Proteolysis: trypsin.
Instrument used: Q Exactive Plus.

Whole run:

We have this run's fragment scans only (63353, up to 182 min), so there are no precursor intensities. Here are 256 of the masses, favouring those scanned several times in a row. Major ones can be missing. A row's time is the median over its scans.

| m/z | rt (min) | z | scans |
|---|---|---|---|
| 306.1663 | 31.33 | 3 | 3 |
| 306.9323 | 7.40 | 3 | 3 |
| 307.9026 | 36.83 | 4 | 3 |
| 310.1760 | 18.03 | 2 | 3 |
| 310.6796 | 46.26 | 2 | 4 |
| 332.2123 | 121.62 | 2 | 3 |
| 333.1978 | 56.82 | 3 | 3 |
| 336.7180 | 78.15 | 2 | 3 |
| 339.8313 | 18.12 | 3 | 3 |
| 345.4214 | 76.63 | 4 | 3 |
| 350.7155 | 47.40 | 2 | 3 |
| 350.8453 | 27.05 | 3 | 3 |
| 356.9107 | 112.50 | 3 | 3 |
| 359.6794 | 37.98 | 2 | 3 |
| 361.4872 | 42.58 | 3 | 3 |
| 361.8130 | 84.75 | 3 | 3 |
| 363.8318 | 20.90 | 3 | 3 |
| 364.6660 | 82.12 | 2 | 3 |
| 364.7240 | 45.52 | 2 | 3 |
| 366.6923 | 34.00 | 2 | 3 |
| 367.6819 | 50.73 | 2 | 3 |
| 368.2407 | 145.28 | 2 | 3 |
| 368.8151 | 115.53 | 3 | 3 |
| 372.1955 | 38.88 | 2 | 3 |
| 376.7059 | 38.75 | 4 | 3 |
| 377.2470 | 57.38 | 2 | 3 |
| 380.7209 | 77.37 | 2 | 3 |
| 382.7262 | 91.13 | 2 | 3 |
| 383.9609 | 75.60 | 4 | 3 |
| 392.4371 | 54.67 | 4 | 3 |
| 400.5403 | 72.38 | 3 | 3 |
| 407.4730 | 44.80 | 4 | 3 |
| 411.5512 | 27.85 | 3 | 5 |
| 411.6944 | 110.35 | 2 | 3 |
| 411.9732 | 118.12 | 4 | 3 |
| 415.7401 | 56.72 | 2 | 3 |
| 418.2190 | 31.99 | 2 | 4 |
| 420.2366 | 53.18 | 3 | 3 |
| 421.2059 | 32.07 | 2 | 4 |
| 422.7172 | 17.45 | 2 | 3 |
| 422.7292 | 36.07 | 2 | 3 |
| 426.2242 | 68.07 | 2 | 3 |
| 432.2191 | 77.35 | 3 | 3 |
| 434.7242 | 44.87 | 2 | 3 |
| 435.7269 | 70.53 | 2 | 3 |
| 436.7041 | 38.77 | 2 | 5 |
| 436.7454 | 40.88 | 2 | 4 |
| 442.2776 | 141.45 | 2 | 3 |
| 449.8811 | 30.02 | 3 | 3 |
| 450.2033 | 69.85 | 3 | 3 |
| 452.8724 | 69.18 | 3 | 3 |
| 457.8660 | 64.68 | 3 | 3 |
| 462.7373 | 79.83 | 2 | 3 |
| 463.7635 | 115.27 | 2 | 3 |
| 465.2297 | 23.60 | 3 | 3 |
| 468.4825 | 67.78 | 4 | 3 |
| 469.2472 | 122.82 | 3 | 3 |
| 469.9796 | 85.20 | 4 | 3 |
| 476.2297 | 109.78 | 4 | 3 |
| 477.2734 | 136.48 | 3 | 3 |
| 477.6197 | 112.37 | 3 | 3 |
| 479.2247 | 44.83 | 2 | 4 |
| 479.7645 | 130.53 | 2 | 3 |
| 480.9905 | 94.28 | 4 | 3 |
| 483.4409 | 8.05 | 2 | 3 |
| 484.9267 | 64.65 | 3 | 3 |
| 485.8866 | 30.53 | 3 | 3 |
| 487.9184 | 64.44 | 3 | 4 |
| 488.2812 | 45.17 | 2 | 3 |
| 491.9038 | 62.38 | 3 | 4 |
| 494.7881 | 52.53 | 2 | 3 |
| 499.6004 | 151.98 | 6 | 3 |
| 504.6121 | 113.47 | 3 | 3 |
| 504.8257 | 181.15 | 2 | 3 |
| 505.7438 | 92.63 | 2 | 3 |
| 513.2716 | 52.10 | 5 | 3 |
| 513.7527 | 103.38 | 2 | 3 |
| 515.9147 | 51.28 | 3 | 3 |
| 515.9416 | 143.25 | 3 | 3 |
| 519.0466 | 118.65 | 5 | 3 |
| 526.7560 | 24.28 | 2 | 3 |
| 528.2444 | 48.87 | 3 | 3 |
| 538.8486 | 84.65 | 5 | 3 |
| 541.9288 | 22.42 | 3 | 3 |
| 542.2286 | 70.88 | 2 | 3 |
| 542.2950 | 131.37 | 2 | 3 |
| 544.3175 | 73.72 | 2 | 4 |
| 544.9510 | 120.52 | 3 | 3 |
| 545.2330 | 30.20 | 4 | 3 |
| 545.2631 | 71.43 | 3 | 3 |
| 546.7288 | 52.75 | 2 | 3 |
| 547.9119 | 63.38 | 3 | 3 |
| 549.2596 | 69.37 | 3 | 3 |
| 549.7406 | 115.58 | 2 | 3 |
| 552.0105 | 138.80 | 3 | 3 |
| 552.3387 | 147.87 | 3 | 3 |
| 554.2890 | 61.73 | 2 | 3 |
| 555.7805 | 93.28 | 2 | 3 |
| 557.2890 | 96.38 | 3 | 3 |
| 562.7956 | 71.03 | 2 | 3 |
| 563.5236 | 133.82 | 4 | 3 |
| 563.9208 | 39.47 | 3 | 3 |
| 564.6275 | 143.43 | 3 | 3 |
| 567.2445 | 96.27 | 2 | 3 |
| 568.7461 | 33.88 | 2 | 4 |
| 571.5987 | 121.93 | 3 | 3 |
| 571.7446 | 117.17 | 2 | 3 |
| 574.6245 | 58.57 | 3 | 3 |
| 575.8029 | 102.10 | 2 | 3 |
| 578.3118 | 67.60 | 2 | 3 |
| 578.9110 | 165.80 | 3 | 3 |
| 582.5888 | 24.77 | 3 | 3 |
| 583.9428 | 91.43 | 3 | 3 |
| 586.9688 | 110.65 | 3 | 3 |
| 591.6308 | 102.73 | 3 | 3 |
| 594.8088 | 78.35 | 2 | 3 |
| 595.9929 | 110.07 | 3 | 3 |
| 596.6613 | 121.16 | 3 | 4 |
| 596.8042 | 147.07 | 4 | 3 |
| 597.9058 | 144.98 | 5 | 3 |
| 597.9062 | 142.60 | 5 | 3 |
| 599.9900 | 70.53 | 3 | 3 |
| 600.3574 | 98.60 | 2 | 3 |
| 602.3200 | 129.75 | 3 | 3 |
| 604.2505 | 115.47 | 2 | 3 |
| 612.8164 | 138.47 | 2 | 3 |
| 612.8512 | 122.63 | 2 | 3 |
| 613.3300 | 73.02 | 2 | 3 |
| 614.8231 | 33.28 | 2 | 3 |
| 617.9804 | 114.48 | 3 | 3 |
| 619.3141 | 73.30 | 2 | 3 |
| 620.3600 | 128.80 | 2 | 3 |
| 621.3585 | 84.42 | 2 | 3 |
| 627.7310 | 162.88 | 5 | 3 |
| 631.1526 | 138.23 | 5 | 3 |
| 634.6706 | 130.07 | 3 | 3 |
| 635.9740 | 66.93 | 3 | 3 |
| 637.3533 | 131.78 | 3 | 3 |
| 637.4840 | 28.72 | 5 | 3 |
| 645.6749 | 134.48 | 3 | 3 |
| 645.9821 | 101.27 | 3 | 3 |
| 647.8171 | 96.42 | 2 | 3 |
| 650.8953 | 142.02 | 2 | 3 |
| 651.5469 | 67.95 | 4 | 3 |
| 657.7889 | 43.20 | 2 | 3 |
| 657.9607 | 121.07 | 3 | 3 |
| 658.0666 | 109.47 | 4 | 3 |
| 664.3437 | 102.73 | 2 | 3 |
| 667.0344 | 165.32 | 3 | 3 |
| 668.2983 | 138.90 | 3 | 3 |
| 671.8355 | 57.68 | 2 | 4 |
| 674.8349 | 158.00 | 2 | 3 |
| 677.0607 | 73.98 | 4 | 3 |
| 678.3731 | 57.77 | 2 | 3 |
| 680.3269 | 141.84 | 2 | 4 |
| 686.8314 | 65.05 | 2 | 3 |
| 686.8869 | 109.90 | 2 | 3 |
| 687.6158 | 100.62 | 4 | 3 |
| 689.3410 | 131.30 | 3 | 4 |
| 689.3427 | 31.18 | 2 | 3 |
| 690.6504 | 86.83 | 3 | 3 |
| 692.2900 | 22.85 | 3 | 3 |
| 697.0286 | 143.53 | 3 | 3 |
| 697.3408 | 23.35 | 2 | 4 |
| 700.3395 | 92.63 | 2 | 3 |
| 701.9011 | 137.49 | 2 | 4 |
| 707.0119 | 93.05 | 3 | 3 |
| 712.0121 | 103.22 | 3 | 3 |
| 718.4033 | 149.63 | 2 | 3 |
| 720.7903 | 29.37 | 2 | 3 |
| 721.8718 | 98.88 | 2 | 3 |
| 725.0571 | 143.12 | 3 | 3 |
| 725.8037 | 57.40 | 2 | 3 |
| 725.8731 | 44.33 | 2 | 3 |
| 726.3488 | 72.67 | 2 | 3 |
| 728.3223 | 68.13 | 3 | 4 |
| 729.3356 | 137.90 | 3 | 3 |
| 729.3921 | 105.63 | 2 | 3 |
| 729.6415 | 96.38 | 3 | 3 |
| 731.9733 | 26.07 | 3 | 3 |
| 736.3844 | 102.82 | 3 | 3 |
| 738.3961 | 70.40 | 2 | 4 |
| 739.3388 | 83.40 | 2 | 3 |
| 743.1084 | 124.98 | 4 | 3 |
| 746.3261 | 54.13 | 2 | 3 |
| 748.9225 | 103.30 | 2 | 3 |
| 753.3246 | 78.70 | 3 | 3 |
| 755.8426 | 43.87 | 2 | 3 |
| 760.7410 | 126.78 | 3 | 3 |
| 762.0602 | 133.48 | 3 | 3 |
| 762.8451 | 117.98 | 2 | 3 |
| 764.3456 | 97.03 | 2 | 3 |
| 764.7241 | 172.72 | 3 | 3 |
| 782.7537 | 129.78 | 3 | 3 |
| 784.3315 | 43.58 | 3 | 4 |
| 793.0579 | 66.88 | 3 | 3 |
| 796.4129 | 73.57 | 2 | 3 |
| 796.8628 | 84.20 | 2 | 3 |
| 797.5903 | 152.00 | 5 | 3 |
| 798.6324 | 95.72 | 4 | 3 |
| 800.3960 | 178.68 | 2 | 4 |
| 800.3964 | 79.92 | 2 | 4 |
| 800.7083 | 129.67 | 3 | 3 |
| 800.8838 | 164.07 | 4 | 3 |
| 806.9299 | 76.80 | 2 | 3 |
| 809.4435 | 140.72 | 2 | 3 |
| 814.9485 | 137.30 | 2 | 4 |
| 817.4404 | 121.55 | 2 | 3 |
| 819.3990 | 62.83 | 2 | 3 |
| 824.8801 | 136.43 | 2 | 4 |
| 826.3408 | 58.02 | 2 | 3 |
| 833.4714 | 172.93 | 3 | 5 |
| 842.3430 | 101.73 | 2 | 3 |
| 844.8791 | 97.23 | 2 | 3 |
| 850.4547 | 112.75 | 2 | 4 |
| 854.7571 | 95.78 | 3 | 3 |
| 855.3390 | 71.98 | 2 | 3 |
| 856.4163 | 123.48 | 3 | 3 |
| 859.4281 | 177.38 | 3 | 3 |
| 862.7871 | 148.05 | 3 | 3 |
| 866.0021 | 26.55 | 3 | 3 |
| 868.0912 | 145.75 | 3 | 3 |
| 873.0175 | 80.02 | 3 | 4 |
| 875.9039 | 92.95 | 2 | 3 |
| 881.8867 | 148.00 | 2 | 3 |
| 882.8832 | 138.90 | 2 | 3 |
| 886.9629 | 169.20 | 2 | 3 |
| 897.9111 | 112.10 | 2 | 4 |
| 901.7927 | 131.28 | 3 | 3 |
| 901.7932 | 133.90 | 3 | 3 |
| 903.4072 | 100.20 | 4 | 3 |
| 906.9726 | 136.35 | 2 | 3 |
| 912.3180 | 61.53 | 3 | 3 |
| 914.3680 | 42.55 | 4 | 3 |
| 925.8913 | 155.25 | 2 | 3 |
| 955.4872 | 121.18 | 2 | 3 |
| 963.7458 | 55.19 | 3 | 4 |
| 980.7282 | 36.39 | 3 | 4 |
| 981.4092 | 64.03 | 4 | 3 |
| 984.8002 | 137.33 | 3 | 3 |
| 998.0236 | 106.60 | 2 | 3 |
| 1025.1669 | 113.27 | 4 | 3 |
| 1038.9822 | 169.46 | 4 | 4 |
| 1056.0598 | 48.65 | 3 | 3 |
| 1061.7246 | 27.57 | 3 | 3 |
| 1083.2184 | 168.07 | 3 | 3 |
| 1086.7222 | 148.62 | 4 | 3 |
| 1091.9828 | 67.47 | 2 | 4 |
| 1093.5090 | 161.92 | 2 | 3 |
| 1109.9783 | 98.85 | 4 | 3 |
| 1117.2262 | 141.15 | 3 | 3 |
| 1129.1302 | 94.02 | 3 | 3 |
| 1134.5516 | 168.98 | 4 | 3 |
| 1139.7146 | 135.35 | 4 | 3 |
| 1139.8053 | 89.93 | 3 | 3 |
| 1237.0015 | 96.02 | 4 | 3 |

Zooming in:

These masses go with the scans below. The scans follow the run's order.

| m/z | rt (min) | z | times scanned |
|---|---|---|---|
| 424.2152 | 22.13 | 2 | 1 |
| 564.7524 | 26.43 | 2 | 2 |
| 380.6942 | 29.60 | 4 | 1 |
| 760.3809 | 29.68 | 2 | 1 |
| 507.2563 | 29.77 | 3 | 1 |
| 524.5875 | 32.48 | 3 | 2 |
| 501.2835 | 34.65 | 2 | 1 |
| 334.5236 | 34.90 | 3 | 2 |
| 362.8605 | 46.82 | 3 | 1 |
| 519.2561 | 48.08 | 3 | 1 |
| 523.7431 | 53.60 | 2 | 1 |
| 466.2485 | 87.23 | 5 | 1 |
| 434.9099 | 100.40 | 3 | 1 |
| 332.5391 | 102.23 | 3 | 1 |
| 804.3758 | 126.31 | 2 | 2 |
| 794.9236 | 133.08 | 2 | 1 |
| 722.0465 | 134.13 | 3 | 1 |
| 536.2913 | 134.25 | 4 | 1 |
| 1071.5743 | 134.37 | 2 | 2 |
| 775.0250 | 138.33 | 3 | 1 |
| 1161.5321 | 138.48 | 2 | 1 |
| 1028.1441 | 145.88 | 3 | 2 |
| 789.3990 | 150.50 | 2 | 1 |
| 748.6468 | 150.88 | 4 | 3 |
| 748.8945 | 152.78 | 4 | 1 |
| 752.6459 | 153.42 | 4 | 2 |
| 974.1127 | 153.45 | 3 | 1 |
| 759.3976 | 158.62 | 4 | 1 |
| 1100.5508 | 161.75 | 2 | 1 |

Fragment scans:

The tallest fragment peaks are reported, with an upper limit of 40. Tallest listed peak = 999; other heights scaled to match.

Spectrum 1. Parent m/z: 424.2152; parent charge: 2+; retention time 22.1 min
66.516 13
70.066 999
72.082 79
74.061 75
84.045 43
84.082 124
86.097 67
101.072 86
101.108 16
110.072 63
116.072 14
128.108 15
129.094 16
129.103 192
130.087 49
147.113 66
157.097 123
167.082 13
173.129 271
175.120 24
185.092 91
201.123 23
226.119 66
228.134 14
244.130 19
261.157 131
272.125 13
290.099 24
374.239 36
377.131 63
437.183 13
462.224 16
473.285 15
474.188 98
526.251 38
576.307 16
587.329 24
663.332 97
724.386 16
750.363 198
What each peak is: 147.113 (y1 +K) | 261.157 (y2 +N) | 374.239 (y3 +I) | 576.307 (y5 +SD) | 663.332 (y6 +S) | 750.363 (y7 +S) | 185.092 (b2 +PS) | 272.125 (b3 +S) | 474.188 (b5 +SD) | 129.103 (y1-H2O) | 130.087 (y1-NH3) | 167.082 (b2-H2O) | 157.097 (a2) | 244.130 (a3) | 228.134 (int. IN) | 290.099 (int. SSD) | 377.131 (int. SSSD) | 70.066 (P immonium) | 84.082 (K-NH3 immonium) | 86.097 (L/I immonium) | 101.108 (K immonium)
Peptide matches:
1. PSSSDINK (90%)

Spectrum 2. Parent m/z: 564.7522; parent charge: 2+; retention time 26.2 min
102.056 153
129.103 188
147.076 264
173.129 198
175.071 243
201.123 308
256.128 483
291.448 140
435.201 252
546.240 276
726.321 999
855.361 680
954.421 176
What each peak is: 435.201 (y3 +C[+57.0215]QK) | 726.321 (y5 +YQ) | 855.361 (y6 +E) | 954.421 (y7 +V) | 175.071 (b2 +SS) | 129.103 (y1-H2O) | 256.128 (b3-H2O) | 147.076 (a2) | 102.056 (E immonium)
Peptide matches:
1. SSVEYQC[+57.0215]QK (99%)

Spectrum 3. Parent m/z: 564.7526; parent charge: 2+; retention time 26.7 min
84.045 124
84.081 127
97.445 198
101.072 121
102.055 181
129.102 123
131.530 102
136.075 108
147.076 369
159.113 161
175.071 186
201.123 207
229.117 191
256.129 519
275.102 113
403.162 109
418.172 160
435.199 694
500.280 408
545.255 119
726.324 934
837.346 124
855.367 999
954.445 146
The same precursor as scan 2. The peaks in common include that scan's b2, y3, y5 and y6.
What each peak is: 435.199 (y3 +C[+57.0215]QK) | 726.324 (y5 +YQ) | 855.367 (y6 +E) | 954.445 (y7 +V) | 175.071 (b2 +SS) | 129.102 (y1-H2O) | 418.172 (y3-NH3) | 837.346 (y6-H2O) | 256.129 (b3-H2O) | 147.076 (a2) | 201.123 (int. VE-CO) | 229.117 (int. VE) | 84.045 (E-H2O immonium) | 84.081 (K-NH3 immonium) | 101.072 (Q immonium) | 102.055 (E immonium) | 136.075 (Y immonium)
Peptide matches:
1. SSVEYQC[+57.0215]QK (99%)

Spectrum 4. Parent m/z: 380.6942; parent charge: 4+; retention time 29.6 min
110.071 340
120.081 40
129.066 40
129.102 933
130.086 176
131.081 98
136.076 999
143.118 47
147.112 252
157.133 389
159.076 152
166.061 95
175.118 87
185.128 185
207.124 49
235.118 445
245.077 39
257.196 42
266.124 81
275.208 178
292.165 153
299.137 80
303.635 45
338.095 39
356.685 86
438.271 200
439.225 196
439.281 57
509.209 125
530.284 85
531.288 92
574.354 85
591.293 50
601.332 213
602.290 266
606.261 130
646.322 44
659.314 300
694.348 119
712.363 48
What each peak is: 147.112 (y1 +K) | 275.208 (y2 +K) | 438.271 (y3 +Y) | 601.332 (y4 +Y) | 185.128 (b2 +LA) | 129.102 (y1-H2O) | 130.086 (y1-NH3) | 257.196 (y2-H2O) | 712.363 (y5-H2O) | 356.685 (y5-H2O(2+)) | 659.314 (y10-H2O(2+)) | 157.133 (a2) | 207.124 (int. PH-CO) | 235.118 (int. PH) | 245.077 (int. DE) | 266.124 (int. HQ) | 292.165 (int. YK) | 509.209 (int. HQQD) | 606.261 (int. PHQQD) | 110.071 (H immonium) | 136.076 (Y immonium)
Peptide matches:
1. LAPHQQDEYYKK (90%)

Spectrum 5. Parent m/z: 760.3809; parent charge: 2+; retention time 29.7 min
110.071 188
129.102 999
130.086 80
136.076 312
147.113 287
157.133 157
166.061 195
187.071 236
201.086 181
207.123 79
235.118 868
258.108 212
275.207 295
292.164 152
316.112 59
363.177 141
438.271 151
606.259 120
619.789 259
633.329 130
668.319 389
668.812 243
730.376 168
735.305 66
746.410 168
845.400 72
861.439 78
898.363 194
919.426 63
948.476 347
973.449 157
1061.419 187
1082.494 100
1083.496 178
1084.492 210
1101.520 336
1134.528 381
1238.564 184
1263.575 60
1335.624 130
Same neutral mass as scan 4, at another charge and at about the same time. Shared peaks include scan 4's y1, y2 and y3.
What each peak is: 147.113 (y1 +K) | 275.207 (y2 +K) | 438.271 (y3 +Y) | 730.376 (y5 +EY) | 845.400 (y6 +D) | 973.449 (y7 +Q) | 1101.520 (y8 +Q) | 1238.564 (y9 +H) | 619.789 (y9(2+)) | 1335.624 (y10 +P) | 668.319 (y10(2+)) | 919.426 (b8) | 1082.494 (b9 +Y) | 129.102 (y1-H2O) | 130.086 (y1-NH3) | 1083.496 (y8-H2O) | 1084.492 (y8-NH3) | 157.133 (a2) | 207.123 (int. PH-CO) | 235.118 (int. PH) | 292.164 (int. YK) | 363.177 (int. PHQ) | 606.259 (int. PHQQD) | 735.305 (int. PHQQDE) | 110.071 (H immonium) | 136.076 (Y immonium)
Peptide matches:
1. LAPHQQDEYYKK (99%)
Further peaks fit a co-eluting peptide: ADAEGESDLENSRK, charge 2, m/z 760.84; its peaks: 187.071 (b2) | 258.108 (b3) | 633.329 (y5) | 746.410 (y6) | 861.439 (y7) | 948.476 (y8) | 1263.575 (y11)

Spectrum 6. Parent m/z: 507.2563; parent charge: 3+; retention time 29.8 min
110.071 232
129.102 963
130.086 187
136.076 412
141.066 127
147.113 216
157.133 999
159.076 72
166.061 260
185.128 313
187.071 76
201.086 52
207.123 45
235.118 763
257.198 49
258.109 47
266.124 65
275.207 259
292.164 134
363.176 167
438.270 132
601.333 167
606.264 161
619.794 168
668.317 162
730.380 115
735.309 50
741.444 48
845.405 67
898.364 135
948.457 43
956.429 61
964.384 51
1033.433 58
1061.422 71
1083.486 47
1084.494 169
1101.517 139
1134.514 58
Same neutral mass as scan 5, at another charge and at about the same time. The peaks in common include that scan's y1, y2, y3, y5, y6, y8, y9(2+) and y10(2+).
What each peak is: 147.113 (y1 +K) | 275.207 (y2 +K) | 438.270 (y3 +Y) | 601.333 (y4 +Y) | 730.380 (y5 +E) | 845.405 (y6 +D) | 1101.517 (y8 +QQ) | 619.794 (y9(2+) +H) | 668.317 (y10(2+) +P) | 185.128 (b2 +LA) | 129.102 (y1-H2O) | 130.086 (y1-NH3) | 257.198 (y2-H2O) | 956.429 (y7-NH3) | 1084.494 (y8-NH3) | 157.133 (a2) | 207.123 (int. PH-CO) | 235.118 (int. PH) | 266.124 (int. HQ) | 292.164 (int. YK) | 363.176 (int. PHQ) | 606.264 (int. PHQQD) | 735.309 (int. PHQQDE) | 110.071 (H immonium) | 136.076 (Y immonium)
Peptide matches:
1. LAPHQQDEYYKK (99%)

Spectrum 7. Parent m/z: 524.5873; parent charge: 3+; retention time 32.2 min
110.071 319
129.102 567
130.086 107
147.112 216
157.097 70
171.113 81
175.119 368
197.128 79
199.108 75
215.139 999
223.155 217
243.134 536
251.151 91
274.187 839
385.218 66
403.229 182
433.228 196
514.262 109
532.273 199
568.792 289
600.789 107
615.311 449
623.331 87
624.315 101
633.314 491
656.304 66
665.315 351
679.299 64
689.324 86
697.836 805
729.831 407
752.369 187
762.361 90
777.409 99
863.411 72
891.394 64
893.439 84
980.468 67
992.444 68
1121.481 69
What each peak is: 175.119 (y1 +R) | 274.187 (y2 +V) | 403.229 (y3 +E) | 532.273 (y4 +E) | 679.299 (y5 +M[+15.9949]) | 600.789 (y9(2+)) | 665.315 (y10(2+) +E) | 729.831 (y11(2+) +E) | 243.134 (b2 +LE) | 893.439 (b7) | 385.218 (y3-H2O) | 514.262 (y4-H2O) | 615.311 (y5-CH4SO) | 752.369 (y6-CH4SO) | 568.792 (y9-CH4SO(2+)) | 633.314 (y10-CH4SO(2+)) | 656.304 (y10-H2O(2+)) | 697.836 (y11-CH4SO(2+)) | 215.139 (a2) | 110.071 (H immonium)
Peptide matches:
1. LEEVREHM[+15.9949]EEVR (99%)

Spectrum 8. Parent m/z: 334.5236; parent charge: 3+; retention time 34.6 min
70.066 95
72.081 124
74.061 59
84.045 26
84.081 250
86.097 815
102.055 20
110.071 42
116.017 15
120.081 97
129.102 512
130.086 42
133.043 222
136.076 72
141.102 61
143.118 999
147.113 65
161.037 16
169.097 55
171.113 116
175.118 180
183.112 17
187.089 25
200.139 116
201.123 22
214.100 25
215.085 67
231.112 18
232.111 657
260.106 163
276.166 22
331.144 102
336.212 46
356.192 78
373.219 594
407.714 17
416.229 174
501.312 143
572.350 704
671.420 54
What each peak is: 175.118 (y1 +R) | 276.166 (y2 +T) | 373.219 (y3 +P) | 501.312 (y4 +K) | 572.350 (y5 +A) | 671.420 (y6 +V) | 336.212 (y6(2+)) | 416.229 (y7(2+) +C[+57.0215]) | 171.113 (b2 +GL) | 331.144 (b3 +C[+57.0215]) | 356.192 (y3-NH3) | 407.714 (y7-NH3(2+)) | 143.118 (a2) | 200.139 (int. AK) | 232.111 (int. C[+57.0215]V-CO) | 260.106 (int. C[+57.0215]V) | 70.066 (P immonium) | 72.081 (V immonium) | 74.061 (T immonium) | 84.081 (K-NH3 immonium) | 86.097 (L/I immonium) | 133.043 (C(cam) immonium)
Peptide matches:
1. GLC[+57.0215]VAKPTR (99%)

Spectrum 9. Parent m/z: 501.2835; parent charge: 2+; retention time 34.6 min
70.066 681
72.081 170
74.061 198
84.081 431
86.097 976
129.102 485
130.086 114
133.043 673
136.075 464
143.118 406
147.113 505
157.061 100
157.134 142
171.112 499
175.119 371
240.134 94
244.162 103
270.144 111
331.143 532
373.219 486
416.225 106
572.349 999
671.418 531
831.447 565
The same neutral mass as scan 8, at another charge and at about the same time. Recurring here: scan 8's b2, b3, y1, y3, y5, y6 and y7(2+).
What each peak is: 175.119 (y1 +R) | 373.219 (y3 +PT) | 572.349 (y5 +AK) | 671.418 (y6 +V) | 831.447 (y7 +C[+57.0215]) | 416.225 (y7(2+)) | 171.112 (b2 +GL) | 331.143 (b3 +C[+57.0215]) | 143.118 (a2) | 70.066 (P immonium) | 72.081 (V immonium) | 74.061 (T immonium) | 84.081 (K-NH3 immonium) | 86.097 (L/I immonium) | 133.043 (C(cam) immonium)
Peptide matches:
1. GLC[+57.0215]VAKPTR (98%)

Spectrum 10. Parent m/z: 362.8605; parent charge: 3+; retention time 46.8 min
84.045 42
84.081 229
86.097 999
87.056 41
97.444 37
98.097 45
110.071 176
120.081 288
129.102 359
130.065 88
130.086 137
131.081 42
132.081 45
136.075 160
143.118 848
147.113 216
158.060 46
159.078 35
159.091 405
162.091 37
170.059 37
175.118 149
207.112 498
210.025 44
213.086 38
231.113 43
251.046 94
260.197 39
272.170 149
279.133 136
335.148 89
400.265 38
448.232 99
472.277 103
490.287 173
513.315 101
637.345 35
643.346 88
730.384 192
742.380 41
What each peak is: 175.118 (y1 +R) | 272.170 (y2 +P) | 400.265 (y3 +K) | 643.346 (y5 +NE) | 730.384 (y6 +S) | 143.118 (a2) | 84.045 (E-H2O immonium) | 84.081 (K-NH3 immonium) | 86.097 (L/I immonium) | 87.056 (N immonium) | 159.091 (W immonium)
Peptide matches:
1. GLWSNEKPR (65%)
2. none of these (35%)

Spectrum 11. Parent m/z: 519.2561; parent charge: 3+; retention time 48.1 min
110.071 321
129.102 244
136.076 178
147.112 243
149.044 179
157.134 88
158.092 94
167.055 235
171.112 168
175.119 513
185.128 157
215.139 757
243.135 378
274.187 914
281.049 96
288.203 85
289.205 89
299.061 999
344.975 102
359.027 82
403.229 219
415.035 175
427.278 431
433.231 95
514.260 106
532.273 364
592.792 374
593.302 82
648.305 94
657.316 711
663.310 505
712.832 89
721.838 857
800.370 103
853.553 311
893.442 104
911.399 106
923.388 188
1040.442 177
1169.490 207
Compared with scan 7, the neutral mass is about 15.99 Da lighter. Shared peaks include scan 7's b2, b7, y1, y2, y3 and y4. Shifted by that mass, divided by the ion's charge: that scan's y5 to 663.310, y9(2+) to 592.792, y10(2+) to 657.316, y11(2+) to 721.838.
What each peak is: 175.119 (y1 +R) | 274.187 (y2 +V) | 403.229 (y3 +E) | 532.273 (y4 +E) | 663.310 (y5 +M) | 800.370 (y6 +H) | 592.792 (y9(2+) +VRE) | 657.316 (y10(2+) +E) | 721.838 (y11(2+) +E) | 243.135 (b2 +LE) | 893.442 (b7) | 158.092 (y1-NH3) | 514.260 (y4-H2O) | 911.399 (y7-H2O) | 648.305 (y10-H2O(2+)) | 712.832 (y11-H2O(2+)) | 215.139 (a2) | 110.071 (H immonium)
Peptide matches:
1. LEEVREHMEEVR (99%)

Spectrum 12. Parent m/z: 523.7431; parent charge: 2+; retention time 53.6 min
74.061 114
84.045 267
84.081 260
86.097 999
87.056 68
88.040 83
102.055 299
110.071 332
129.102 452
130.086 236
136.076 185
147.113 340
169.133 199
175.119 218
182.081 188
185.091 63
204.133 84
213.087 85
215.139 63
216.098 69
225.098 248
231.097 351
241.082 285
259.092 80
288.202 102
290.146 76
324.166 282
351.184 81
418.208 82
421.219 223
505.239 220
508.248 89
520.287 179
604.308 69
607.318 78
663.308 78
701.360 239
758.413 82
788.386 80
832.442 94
What each peak is: 182.081 (y1 +Y) | 418.208 (y3 +HV) | 505.239 (y4 +S) | 604.308 (y5 +V) | 701.360 (y6 +P) | 351.184 (y6(2+)) | 788.386 (y7 +S) | 259.092 (b2 +EE) | 241.082 (b2-H2O) | 102.055 (a1) | 231.097 (a2) | 324.166 (int. VSH) | 421.219 (int. PVSH) | 520.287 (int. PVSHV) | 84.045 (E-H2O immonium) | 110.071 (H immonium) | 136.076 (Y immonium)
Peptide matches:
1. EESPVSHVY (99%)

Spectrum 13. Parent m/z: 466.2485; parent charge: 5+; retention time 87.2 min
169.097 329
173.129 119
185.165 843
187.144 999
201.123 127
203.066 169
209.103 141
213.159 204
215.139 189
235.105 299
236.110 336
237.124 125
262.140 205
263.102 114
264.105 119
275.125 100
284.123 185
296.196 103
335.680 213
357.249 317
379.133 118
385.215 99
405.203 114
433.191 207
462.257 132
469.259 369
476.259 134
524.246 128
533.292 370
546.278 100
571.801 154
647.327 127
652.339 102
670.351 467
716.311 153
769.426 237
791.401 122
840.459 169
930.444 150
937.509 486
What each peak is: 262.140 (y2 +DK) | 462.257 (y4 +SL) | 533.292 (y5 +A) | 670.351 (y6 +H) | 335.680 (y6(2+)) | 769.426 (y7 +V) | 385.215 (y7(2+)) | 840.459 (y8 +A) | 937.509 (y9 +P) | 469.259 (y9(2+)) | 213.159 (b2 +LV) | 571.801 (b11(2+)) | 652.339 (y6-H2O) | 296.196 (b3-H2O) | 185.165 (a2) | 169.097 (int. PA) | 173.129 (int. VT-CO) | 187.144 (int. TL-CO) | 201.123 (int. VT) | 209.103 (int. HA) | 215.139 (int. TL) | 263.102 (int. DF) | 275.125 (int. HH) | 284.123 (int. PAD) | 433.191 (int. ASHH) | 476.259 (int. PAVHA)
Peptide matches:
1. LVTLASHHPADFTPAVHASLDK (90%)

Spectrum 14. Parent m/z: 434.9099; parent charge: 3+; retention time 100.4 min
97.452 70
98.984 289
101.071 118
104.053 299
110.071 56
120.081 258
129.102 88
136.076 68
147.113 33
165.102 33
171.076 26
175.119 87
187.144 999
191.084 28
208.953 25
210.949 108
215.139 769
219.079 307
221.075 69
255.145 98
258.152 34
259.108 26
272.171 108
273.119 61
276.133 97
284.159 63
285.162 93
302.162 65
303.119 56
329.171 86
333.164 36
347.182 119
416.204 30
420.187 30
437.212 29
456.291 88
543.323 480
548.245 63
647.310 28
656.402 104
What each peak is: 175.119 (y1 +R) | 272.171 (y2 +P) | 456.291 (y4 +AL) | 543.323 (y5 +S) | 656.402 (y6 +L) | 276.133 (b2 +FQ) | 420.187 (b4 +SG) | 548.245 (b5 +Q) | 647.310 (b6 +V) | 255.145 (y2-NH3) | 259.108 (b2-NH3) | 273.119 (int. QSG) | 101.071 (Q immonium) | 120.081 (F immonium)
Peptide matches:
1. FQSGQVLSALPR (99%)

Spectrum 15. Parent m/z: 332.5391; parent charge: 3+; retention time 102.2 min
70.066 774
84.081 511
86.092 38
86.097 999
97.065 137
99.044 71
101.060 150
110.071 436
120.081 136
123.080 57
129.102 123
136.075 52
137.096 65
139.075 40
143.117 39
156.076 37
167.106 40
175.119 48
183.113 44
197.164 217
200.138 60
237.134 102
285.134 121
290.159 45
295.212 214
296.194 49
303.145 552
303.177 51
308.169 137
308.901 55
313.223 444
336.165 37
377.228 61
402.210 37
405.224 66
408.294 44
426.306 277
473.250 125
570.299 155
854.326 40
What each peak is: 175.119 (y1 +R) | 570.299 (y4 +FFT) | 426.306 (b4) | 405.224 (y3-H2O) | 408.294 (b4-H2O) | 84.081 (K-NH3 immonium) | 120.081 (F immonium)
Peptide matches:
1. KVVVFFTR (85%)
2. none of these (15%)

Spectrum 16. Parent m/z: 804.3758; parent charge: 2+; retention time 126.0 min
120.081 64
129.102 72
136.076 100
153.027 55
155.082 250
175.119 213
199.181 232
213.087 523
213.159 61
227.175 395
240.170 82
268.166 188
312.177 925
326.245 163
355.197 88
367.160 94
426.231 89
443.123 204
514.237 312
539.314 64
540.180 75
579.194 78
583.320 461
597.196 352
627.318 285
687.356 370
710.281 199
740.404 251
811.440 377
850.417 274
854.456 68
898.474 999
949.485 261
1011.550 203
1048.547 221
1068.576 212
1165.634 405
What each peak is: 175.119 (y1 +R) | 312.177 (y2 +H) | 514.237 (y4 +SD) | 627.318 (y5 +L) | 740.404 (y6 +L) | 811.440 (y7 +A) | 898.474 (y8 +S) | 1011.550 (y9 +L) | 1068.576 (y10 +G) | 1165.634 (y11 +P) | 583.320 (y11(2+)) | 443.123 (b4) | 540.180 (b5 +P) | 597.196 (b6 +G) | 710.281 (b7 +L) | 155.082 (int. PG) | 199.181 (int. LL-CO) | 213.087 (int. PD) | 227.175 (int. LL) | 268.166 (int. PGL) | 355.197 (int. PGLS) | 367.160 (int. PDPG) | 426.231 (int. PGLSA)
Peptide matches:
1. C[+39.9949]SPDPGLSALLSDHR (70%)
2. none of these (30%)

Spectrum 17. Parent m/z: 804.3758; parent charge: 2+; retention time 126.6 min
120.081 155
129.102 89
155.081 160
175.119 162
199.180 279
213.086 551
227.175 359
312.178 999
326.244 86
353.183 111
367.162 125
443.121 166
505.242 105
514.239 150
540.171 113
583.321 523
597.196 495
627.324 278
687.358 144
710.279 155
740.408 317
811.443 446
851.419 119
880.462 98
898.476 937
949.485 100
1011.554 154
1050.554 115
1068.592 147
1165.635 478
What each peak is: 175.119 (y1 +R) | 312.178 (y2 +H) | 514.239 (y4 +SD) | 627.324 (y5 +L) | 740.408 (y6 +L) | 811.443 (y7 +A) | 898.476 (y8 +S) | 1011.554 (y9 +L) | 1068.592 (y10 +G) | 1165.635 (y11 +P) | 583.321 (y11(2+)) | 443.121 (b4) | 540.171 (b5 +P) | 597.196 (b6 +G) | 710.279 (b7 +L) | 880.462 (y8-H2O) | 1050.554 (y10-H2O) | 155.081 (int. PG) | 199.180 (int. LL-CO) | 213.086 (int. PD) | 227.175 (int. LL) | 367.162 (int. PDPG)
Peptide matches:
1. C[+39.9949]SPDPGLSALLSDHR (70%)
2. none of these (30%)

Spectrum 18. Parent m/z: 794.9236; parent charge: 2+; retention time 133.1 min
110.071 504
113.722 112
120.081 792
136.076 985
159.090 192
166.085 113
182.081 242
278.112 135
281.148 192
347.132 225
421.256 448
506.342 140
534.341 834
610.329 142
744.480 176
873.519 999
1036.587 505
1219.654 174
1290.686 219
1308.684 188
What each peak is: 182.081 (y1 +Y) | 281.148 (y2 +V) | 421.256 (b4) | 534.341 (b5 +L) | 744.480 (b7 +PL) | 873.519 (b8 +E) | 1036.587 (b9 +Y) | 1308.684 (b12 +NSA) | 1219.654 (b11-H2O) | 610.329 (b11-H2O(2+)) | 1290.686 (b12-H2O) | 506.342 (a5) | 278.112 (int. YN) | 110.071 (H immonium) | 136.076 (Y immonium)
Peptide matches:
1. ALVHLPLEYNSAVY (99%)

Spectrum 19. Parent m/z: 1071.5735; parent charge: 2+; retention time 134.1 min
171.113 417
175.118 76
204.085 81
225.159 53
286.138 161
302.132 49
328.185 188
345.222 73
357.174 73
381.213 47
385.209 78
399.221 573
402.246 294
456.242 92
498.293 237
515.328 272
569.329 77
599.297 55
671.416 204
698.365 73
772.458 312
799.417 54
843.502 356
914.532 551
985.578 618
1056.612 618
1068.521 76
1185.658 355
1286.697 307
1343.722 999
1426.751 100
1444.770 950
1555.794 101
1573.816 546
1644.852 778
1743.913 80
What each peak is: 175.118 (y1 +R) | 345.222 (y3 +GI) | 402.246 (y4 +G) | 515.328 (y5 +I) | 671.416 (y7 +GV) | 772.458 (y8 +T) | 843.502 (y9 +A) | 914.532 (y10 +A) | 985.578 (y11 +A) | 1056.612 (y12 +A) | 1185.658 (y13 +E) | 1286.697 (y14 +T) | 1343.722 (y15 +G) | 1444.770 (y16 +T) | 1573.816 (y17 +E) | 1644.852 (y18 +A) | 1743.913 (y19 +V) | 171.113 (b2 +AV) | 399.221 (b4 +LD) | 498.293 (b5 +V) | 569.329 (b6 +A) | 698.365 (b7 +E) | 799.417 (b8 +T) | 1426.751 (y16-H2O) | 1555.794 (y17-H2O) | 381.213 (b4-H2O) | 1068.521 (b11-H2O) | 286.138 (int. DVA) | 302.132 (int. AET) | 328.185 (int. VLD)
Peptide matches:
1. AVLDVAETGTEAAAATGVIGGIR (98%)

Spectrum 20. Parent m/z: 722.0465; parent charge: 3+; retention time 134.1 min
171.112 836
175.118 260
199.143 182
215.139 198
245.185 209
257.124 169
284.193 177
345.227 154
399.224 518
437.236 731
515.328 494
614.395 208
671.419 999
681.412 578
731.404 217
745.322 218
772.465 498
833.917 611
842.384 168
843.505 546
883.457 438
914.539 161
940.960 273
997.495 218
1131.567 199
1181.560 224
Relative to scan 19, the neutral mass is about 21.99 Da heavier. The peaks in common include scan 19's b4, y1, y3, y5, y7, y8, y9 and y10.
What each peak is: 175.118 (y1 +R) | 345.227 (y3 +GI) | 515.328 (y5 +IG) | 614.395 (y6 +V) | 671.419 (y7 +G) | 772.465 (y8 +T) | 843.505 (y9 +A) | 914.539 (y10 +A) | 833.917 (y18(2+)) | 883.457 (y19(2+) +V) | 940.960 (y20(2+) +D) | 997.495 (y21(2+) +L) | 171.112 (b2 +AV) | 284.193 (b3 +L) | 399.224 (b4 +D)
Peptide matches:
1. AVLDVAETGTEAAAATGVIGGIR with a sodium ion in place of a proton (+21.982 Da); the site is not settled (90%)

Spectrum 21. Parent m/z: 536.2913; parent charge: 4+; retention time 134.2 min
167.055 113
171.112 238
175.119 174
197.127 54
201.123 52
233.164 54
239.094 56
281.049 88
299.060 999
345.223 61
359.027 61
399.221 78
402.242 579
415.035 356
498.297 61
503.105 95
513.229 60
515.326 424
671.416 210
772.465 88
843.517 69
Same neutral mass as scan 19, at another charge and at about the same time. Recurring here: scan 19's b4, b5, y1, y3, y4, y5, y7 and y8.
What each peak is: 175.119 (y1 +R) | 345.223 (y3 +GI) | 402.242 (y4 +G) | 515.326 (y5 +I) | 671.416 (y7 +GV) | 772.465 (y8 +T) | 171.112 (b2 +AV) | 399.221 (b4 +LD) | 498.297 (b5 +V)
Peptide matches:
1. AVLDVAETGTEAAAATGVIGGIR (90%)

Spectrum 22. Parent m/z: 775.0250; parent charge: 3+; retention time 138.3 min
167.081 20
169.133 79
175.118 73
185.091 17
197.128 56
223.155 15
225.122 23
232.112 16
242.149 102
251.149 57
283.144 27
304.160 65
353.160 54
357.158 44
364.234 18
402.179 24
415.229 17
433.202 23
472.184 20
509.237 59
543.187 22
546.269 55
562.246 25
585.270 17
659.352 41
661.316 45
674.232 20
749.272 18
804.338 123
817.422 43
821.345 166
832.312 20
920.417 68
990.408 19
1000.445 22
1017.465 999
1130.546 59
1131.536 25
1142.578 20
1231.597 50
What each peak is: 175.118 (y1 +R) | 304.160 (y2 +E) | 433.202 (y3 +E) | 562.246 (y4 +E) | 661.316 (y5 +V) | 821.345 (y6 +C[+57.0215]) | 920.417 (y7 +V) | 1017.465 (y8 +P) | 509.237 (y8(2+)) | 1130.546 (y9 +L) | 1231.597 (y10 +T) | 242.149 (b2 +IQ) | 402.179 (b3 +C[+57.0215]) | 804.338 (b7) | 990.408 (b8 +W) | 1000.445 (y8-NH3) | 225.122 (b2-NH3) | 169.133 (int. PV-CO) | 197.128 (int. PV) | 357.158 (int. PVC[+57.0215]) | 585.270 (int. PVC[+57.0215]VE)
Peptide matches:
1. IQC[+57.0215]VDGMWTTLPVC[+57.0215]VEEER isolated at M+1 (99%)

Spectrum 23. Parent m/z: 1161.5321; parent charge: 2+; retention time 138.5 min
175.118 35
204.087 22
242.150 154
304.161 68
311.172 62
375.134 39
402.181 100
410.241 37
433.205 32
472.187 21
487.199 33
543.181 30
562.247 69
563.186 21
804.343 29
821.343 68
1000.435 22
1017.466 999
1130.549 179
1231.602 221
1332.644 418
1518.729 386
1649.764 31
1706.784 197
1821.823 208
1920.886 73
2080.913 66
What each peak is: 175.118 (y1 +R) | 304.161 (y2 +E) | 433.205 (y3 +E) | 562.247 (y4 +E) | 821.343 (y6 +C[+57.0215]V) | 1017.466 (y8 +PV) | 1130.549 (y9 +L) | 1231.602 (y10 +T) | 1332.644 (y11 +T) | 1518.729 (y12 +W) | 1649.764 (y13 +M) | 1706.784 (y14 +G) | 1821.823 (y15 +D) | 1920.886 (y16 +V) | 2080.913 (y17 +C[+57.0215]) | 242.150 (b2 +IQ) | 402.181 (b3 +C[+57.0215]) | 804.343 (b7) | 1000.435 (y8-NH3) | 375.134 (int. C[+57.0215]VD)
Peptide matches:
1. IQC[+57.0215]VDGMWTTLPVC[+57.0215]VEEER (99%)

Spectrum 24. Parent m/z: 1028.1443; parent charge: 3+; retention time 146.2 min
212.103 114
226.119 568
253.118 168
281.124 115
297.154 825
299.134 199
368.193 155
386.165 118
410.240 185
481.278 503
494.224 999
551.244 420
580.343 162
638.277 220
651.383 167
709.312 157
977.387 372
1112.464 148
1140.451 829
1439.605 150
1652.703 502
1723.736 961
What each peak is: 253.118 (y2 +SF) | 494.224 (y5 +PGS) | 551.244 (y6 +G) | 638.277 (y7 +S) | 709.312 (y8 +A) | 977.387 (b7) | 1140.451 (b8 +Y) | 1439.605 (b11 +PAM) | 1652.703 (b14 +GGV) | 1723.736 (b15 +A) | 1112.464 (a8) | 212.103 (int. GPG) | 226.119 (int. PQ) | 297.154 (int. APQ) | 299.134 (int. SGPG) | 368.193 (int. APQA) | 410.240 (int. PQAL) | 481.278 (int. PQALA) | 580.343 (int. PQALAV)
Peptide matches:
1. FC[+57.0215]QEFQHYPAMGGVAPQALAVAASGPGSSF (90%)

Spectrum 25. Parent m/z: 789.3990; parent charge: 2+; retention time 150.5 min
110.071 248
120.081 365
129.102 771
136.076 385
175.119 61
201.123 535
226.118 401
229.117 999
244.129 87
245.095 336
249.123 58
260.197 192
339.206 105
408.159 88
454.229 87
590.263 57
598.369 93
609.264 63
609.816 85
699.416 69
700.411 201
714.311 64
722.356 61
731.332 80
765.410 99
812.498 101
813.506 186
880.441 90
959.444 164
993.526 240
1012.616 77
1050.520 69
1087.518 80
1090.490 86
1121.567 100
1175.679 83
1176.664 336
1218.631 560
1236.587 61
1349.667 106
What each peak is: 260.197 (y2 +KL) | 765.410 (y6) | 880.441 (y7 +D) | 993.526 (y8 +L) | 1121.567 (y9 +Q) | 1218.631 (y10 +P) | 609.816 (y10(2+)) | 1349.667 (y11 +M) | 229.117 (b2 +VE) | 1090.490 (b9) | 201.123 (a2) | 226.118 (int. PQ) | 244.129 (int. DK) | 454.229 (int. PQLD) | 731.332 (int. PQLDNY) | 136.076 (Y immonium)
Peptide matches:
1. VEMPQLDNYLDKL (99%)

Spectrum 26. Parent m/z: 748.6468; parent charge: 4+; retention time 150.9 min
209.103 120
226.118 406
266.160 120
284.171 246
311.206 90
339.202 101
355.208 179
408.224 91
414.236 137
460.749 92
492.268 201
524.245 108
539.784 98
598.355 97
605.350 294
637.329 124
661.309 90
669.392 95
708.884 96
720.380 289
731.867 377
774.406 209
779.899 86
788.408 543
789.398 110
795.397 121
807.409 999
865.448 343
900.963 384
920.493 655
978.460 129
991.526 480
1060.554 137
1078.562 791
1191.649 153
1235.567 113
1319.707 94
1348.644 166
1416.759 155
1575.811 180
What each peak is: 284.171 (y2 +HK) | 355.208 (y3 +A) | 492.268 (y4 +H) | 605.350 (y5 +L) | 720.380 (y6 +D) | 807.409 (y7 +S) | 920.493 (y8 +L) | 460.749 (y8(2+)) | 991.526 (y9 +A) | 1078.562 (y10 +S) | 539.784 (y10(2+)) | 1191.649 (y11 +L) | 1319.707 (y13 +GA) | 1416.759 (y14 +P) | 708.884 (y14(2+)) | 414.236 (b4) | 598.355 (b6 +AL) | 669.392 (b7 +A) | 731.867 (b15(2+)) | 1575.811 (b16 +L) | 788.408 (b16(2+)) | 865.448 (b18(2+) +PG) | 900.963 (b19(2+) +A) | 266.160 (y2-H2O) | 789.398 (y7-H2O) | 1060.554 (y10-H2O) | 779.899 (b16-NH3(2+)) | 209.103 (int. HA) | 226.118 (int. PGA) | 339.202 (int. LPGA)
Peptide matches:
1. KVADALANAAGHLDDLPGALSALSDLHAHK (99%)

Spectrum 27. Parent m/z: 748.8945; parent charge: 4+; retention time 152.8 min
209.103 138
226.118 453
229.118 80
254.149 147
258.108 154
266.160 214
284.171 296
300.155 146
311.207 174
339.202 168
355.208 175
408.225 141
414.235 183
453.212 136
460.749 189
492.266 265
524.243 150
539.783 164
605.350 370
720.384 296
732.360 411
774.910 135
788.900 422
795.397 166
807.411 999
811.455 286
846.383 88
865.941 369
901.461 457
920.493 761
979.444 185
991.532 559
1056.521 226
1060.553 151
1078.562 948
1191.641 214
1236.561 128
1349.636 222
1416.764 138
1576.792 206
Against scan 26, the neutral mass is about 0.99 Da heavier. The peaks in common include scan 26's y7, y8, y8(2+), y9, y10, y10(2+), y11 and y14. Moved by the same mass, divided by the ion's charge: scan 26's b15(2+) to 732.360, b16 to 1576.792, b16(2+) to 788.900, b18(2+) to 865.941, b19(2+) to 901.461.
What each peak is: 284.171 (y2 +HK) | 355.208 (y3 +A) | 492.266 (y4 +H) | 605.350 (y5 +L) | 720.384 (y6 +D) | 807.411 (y7 +S) | 920.493 (y8 +L) | 460.749 (y8(2+)) | 991.532 (y9 +A) | 1078.562 (y10 +S) | 539.783 (y10(2+)) | 1191.641 (y11 +L) | 1416.764 (y14 +PGA) | 414.235 (b4) | 732.360 (b15(2+)) | 1576.792 (b16 +L) | 788.900 (b16(2+)) | 865.941 (b18(2+) +PG) | 901.461 (b19(2+) +A) | 266.160 (y2-H2O) | 1060.553 (y10-H2O) | 209.103 (int. HA) | 226.118 (int. PGA) | 229.118 (int. LD) | 258.108 (int. ADA) | 300.155 (int. DAL) | 339.202 (int. LPGA) | 453.212 (int. SDLH)
Peptide matches:
1. KVADALAN[+0.9840]AAGHLDDLPGALSALSDLHAHK (75%)
2. none of these (25%)

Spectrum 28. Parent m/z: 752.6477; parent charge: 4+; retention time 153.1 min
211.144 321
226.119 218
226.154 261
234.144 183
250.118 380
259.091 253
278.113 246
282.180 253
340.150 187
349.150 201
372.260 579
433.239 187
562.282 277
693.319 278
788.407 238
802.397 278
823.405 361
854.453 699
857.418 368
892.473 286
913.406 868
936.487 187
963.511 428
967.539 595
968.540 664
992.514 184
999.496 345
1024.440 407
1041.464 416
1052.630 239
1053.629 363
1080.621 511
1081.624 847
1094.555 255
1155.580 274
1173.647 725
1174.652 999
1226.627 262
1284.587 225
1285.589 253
What each peak is: 823.405 (y7) | 936.487 (y8 +L) | 1094.555 (y10 +SA) | 788.407 (b16(2+)) | 211.144 (b2-NH3) | 282.180 (b3-NH3) | 992.514 (b21-NH3(2+))
Peptide matches:
1. KVADALANAAGHLDDLPGALSALSDLH[+15.9949]AHK (20%)
2. KVADALANAAGHLDDLPGALSALSDLHAH[+15.9949]K (20%)
3. none of these (60%)
The fragments leave the site open.

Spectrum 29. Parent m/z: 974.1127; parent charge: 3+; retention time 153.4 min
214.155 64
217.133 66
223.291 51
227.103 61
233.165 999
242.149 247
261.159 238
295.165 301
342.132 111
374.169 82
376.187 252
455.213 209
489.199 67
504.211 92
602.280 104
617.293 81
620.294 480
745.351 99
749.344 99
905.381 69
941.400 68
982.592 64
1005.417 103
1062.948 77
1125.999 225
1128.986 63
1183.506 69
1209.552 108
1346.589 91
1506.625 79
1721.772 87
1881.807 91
What each peak is: 295.165 (y2 +IY) | 261.159 (b2 +FL) | 376.187 (b3 +D) | 620.294 (b5 +PF) | 749.344 (b6 +E) | 1721.772 (b14) | 1881.807 (b15 +C[+57.0215]) | 941.400 (b15(2+)) | 1128.986 (b18(2+) +PYD) | 1062.948 (b17-NH3(2+)) | 233.165 (a2) | 214.155 (int. QL-CO) | 242.149 (int. QL) | 374.169 (int. PFE) | 489.199 (int. DPFE) | 602.280 (int. PFEID) | 617.293 (int. PYDQL) | 745.351 (int. PYDQLQ)
Peptide matches:
1. FLDPFEIDDHQQVHC[+57.0215]PYDQLQIY (90%)

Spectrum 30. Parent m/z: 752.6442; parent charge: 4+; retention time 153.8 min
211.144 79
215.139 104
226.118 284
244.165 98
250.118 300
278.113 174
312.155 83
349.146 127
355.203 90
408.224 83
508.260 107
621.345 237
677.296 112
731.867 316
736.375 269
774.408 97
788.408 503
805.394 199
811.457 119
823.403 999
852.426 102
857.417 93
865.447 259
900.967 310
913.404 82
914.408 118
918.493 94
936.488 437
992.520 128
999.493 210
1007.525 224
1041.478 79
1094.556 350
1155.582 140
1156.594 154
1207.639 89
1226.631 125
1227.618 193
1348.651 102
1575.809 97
What each peak is: 508.260 (y4) | 621.345 (y5 +L) | 736.375 (y6 +D) | 823.403 (y7 +S) | 936.488 (y8 +L) | 1007.525 (y9 +A) | 1094.556 (y10 +S) | 1207.639 (y11 +L) | 731.867 (b15(2+)) | 1575.809 (b16 +L) | 788.408 (b16(2+)) | 865.447 (b18(2+) +PG) | 900.967 (b19(2+) +A) | 805.394 (y7-H2O) | 211.144 (b2-NH3) | 226.118 (int. PGA)
Peptide matches:
1. KVADALANAAGHLDDLPGALSALSDLH[+15.9949]AHK (30%)
2. KVADALANAAGHLDDLPGALSALSDLHAH[+15.9949]K (10%)
3. none of these (60%)
The fragments leave the site open.

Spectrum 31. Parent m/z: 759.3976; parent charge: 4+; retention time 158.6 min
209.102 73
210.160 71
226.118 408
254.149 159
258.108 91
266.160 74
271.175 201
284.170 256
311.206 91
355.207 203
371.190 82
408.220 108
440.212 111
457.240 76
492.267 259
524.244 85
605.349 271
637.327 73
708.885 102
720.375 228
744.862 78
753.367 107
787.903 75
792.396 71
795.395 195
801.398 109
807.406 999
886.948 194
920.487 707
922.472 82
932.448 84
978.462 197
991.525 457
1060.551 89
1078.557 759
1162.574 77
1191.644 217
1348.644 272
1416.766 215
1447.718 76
Against scan 26, the neutral mass is about 43.00 Da heavier. Shared peaks include scan 26's y6, y7, y8, y9, y10, y11, y14 and y14(2+). Shifted by that mass, divided by the ion's charge: scan 26's b4 to 457.240, b15(2+) to 753.367, b18(2+) to 886.948, b19(2+) to 922.472.
What each peak is: 284.170 (y2 +HK) | 355.207 (y3 +A) | 492.267 (y4 +H) | 605.349 (y5 +L) | 720.375 (y6 +D) | 807.406 (y7 +S) | 920.487 (y8 +L) | 991.525 (y9 +A) | 1078.557 (y10 +S) | 1191.644 (y11 +L) | 1416.766 (y14 +PGA) | 708.885 (y14(2+)) | 271.175 (b2 +[+43.0058]-KV) | 457.240 (b4 +AD) | 753.367 (b15(2+)) | 886.948 (b18(2+) +LPG) | 922.472 (b19(2+) +A) | 266.160 (y2-H2O) | 1060.551 (y10-H2O) | 254.149 (b2-NH3) | 440.212 (b4-NH3) | 744.862 (b15-NH3(2+)) | 801.398 (b16-NH3(2+)) | 209.102 (int. HA) | 226.118 (int. PGA) | 258.108 (int. ADA) | 371.190 (int. ADAL)
Peptide matches:
1. [+43.0058]-KVADALANAAGHLDDLPGALSALSDLHAHK (90%)

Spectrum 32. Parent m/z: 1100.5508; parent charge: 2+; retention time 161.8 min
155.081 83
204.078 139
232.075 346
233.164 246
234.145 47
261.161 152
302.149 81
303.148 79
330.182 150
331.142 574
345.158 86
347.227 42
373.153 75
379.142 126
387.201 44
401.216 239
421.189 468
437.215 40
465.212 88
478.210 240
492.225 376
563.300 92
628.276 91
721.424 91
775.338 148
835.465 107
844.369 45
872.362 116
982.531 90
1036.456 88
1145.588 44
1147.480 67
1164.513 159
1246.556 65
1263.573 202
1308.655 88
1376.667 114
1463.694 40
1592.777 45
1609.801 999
What each peak is: 234.145 (y2 +SK) | 347.227 (y3 +I) | 721.424 (y6 +FQV) | 835.465 (y7 +N) | 982.531 (y8 +F) | 1145.588 (y9 +Y) | 1308.655 (y10 +Y) | 1609.801 (y13 +PGF) | 261.161 (b2 +FI) | 421.189 (b3 +C[+57.0215]) | 492.225 (b4 +A) | 1592.777 (y13-NH3) | 233.164 (a2) | 155.081 (int. PG) | 204.078 (int. C[+57.0215]A-CO) | 232.075 (int. C[+57.0215]A) | 302.149 (int. PGF) | 331.142 (int. C[+57.0215]AV) | 345.158 (int. IC[+57.0215]A) | 401.216 (int. VPGF) | 465.212 (int. PGFY) | 628.276 (int. PGFYY) | 775.338 (int. PGFYYF)
Peptide matches:
1. FIC[+57.0215]AVPGFYYFNFQVISK (99%)

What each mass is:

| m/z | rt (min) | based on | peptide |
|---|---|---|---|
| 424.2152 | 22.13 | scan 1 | PSSSDINK |
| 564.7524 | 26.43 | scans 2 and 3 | SSVEYQC[+57.0215]QK |
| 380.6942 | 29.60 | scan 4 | LAPHQQDEYYKK |
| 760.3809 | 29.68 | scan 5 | LAPHQQDEYYKK |
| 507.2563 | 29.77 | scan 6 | LAPHQQDEYYKK |
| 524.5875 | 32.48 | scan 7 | LEEVREHM[+15.9949]EEVR |
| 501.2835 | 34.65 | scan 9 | GLC[+57.0215]VAKPTR |
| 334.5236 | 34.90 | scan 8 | GLC[+57.0215]VAKPTR |
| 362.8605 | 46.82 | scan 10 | GLWSNEKPR (uncertain) |
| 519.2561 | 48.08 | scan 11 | LEEVREHMEEVR |
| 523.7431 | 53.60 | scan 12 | EESPVSHVY |
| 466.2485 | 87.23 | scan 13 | LVTLASHHPADFTPAVHASLDK |
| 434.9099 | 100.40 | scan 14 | FQSGQVLSALPR |
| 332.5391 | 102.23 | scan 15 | KVVVFFTR |
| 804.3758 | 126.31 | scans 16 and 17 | C[+39.9949]SPDPGLSALLSDHR (uncertain) |
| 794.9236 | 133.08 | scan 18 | ALVHLPLEYNSAVY |
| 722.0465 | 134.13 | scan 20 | AVLDVAETGTEAAAATGVIGGIR with a sodium ion in place of a proton (+21.982 Da); the site is not settled |
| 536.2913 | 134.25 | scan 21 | AVLDVAETGTEAAAATGVIGGIR |
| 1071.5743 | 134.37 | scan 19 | AVLDVAETGTEAAAATGVIGGIR |
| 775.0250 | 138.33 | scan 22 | IQC[+57.0215]VDGMWTTLPVC[+57.0215]VEEER isolated at M+1 |
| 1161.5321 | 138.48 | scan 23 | IQC[+57.0215]VDGMWTTLPVC[+57.0215]VEEER |
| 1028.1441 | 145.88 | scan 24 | FC[+57.0215]QEFQHYPAMGGVAPQALAVAASGPGSSF |
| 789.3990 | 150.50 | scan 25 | VEMPQLDNYLDKL |
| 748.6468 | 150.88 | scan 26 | KVADALANAAGHLDDLPGALSALSDLHAHK |
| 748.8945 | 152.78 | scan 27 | KVADALAN[+0.9840]AAGHLDDLPGALSALSDLHAHK (uncertain) |
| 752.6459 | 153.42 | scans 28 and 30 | KVADALANAAGHLDDLPGALSALSDLH[+15.9949]AHK (only a guess) |
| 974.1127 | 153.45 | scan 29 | FLDPFEIDDHQQVHC[+57.0215]PYDQLQIY |
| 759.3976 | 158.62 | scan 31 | [+43.0058]-KVADALANAAGHLDDLPGALSALSDLHAHK |
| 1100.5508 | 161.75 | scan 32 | FIC[+57.0215]AVPGFYYFNFQVISK |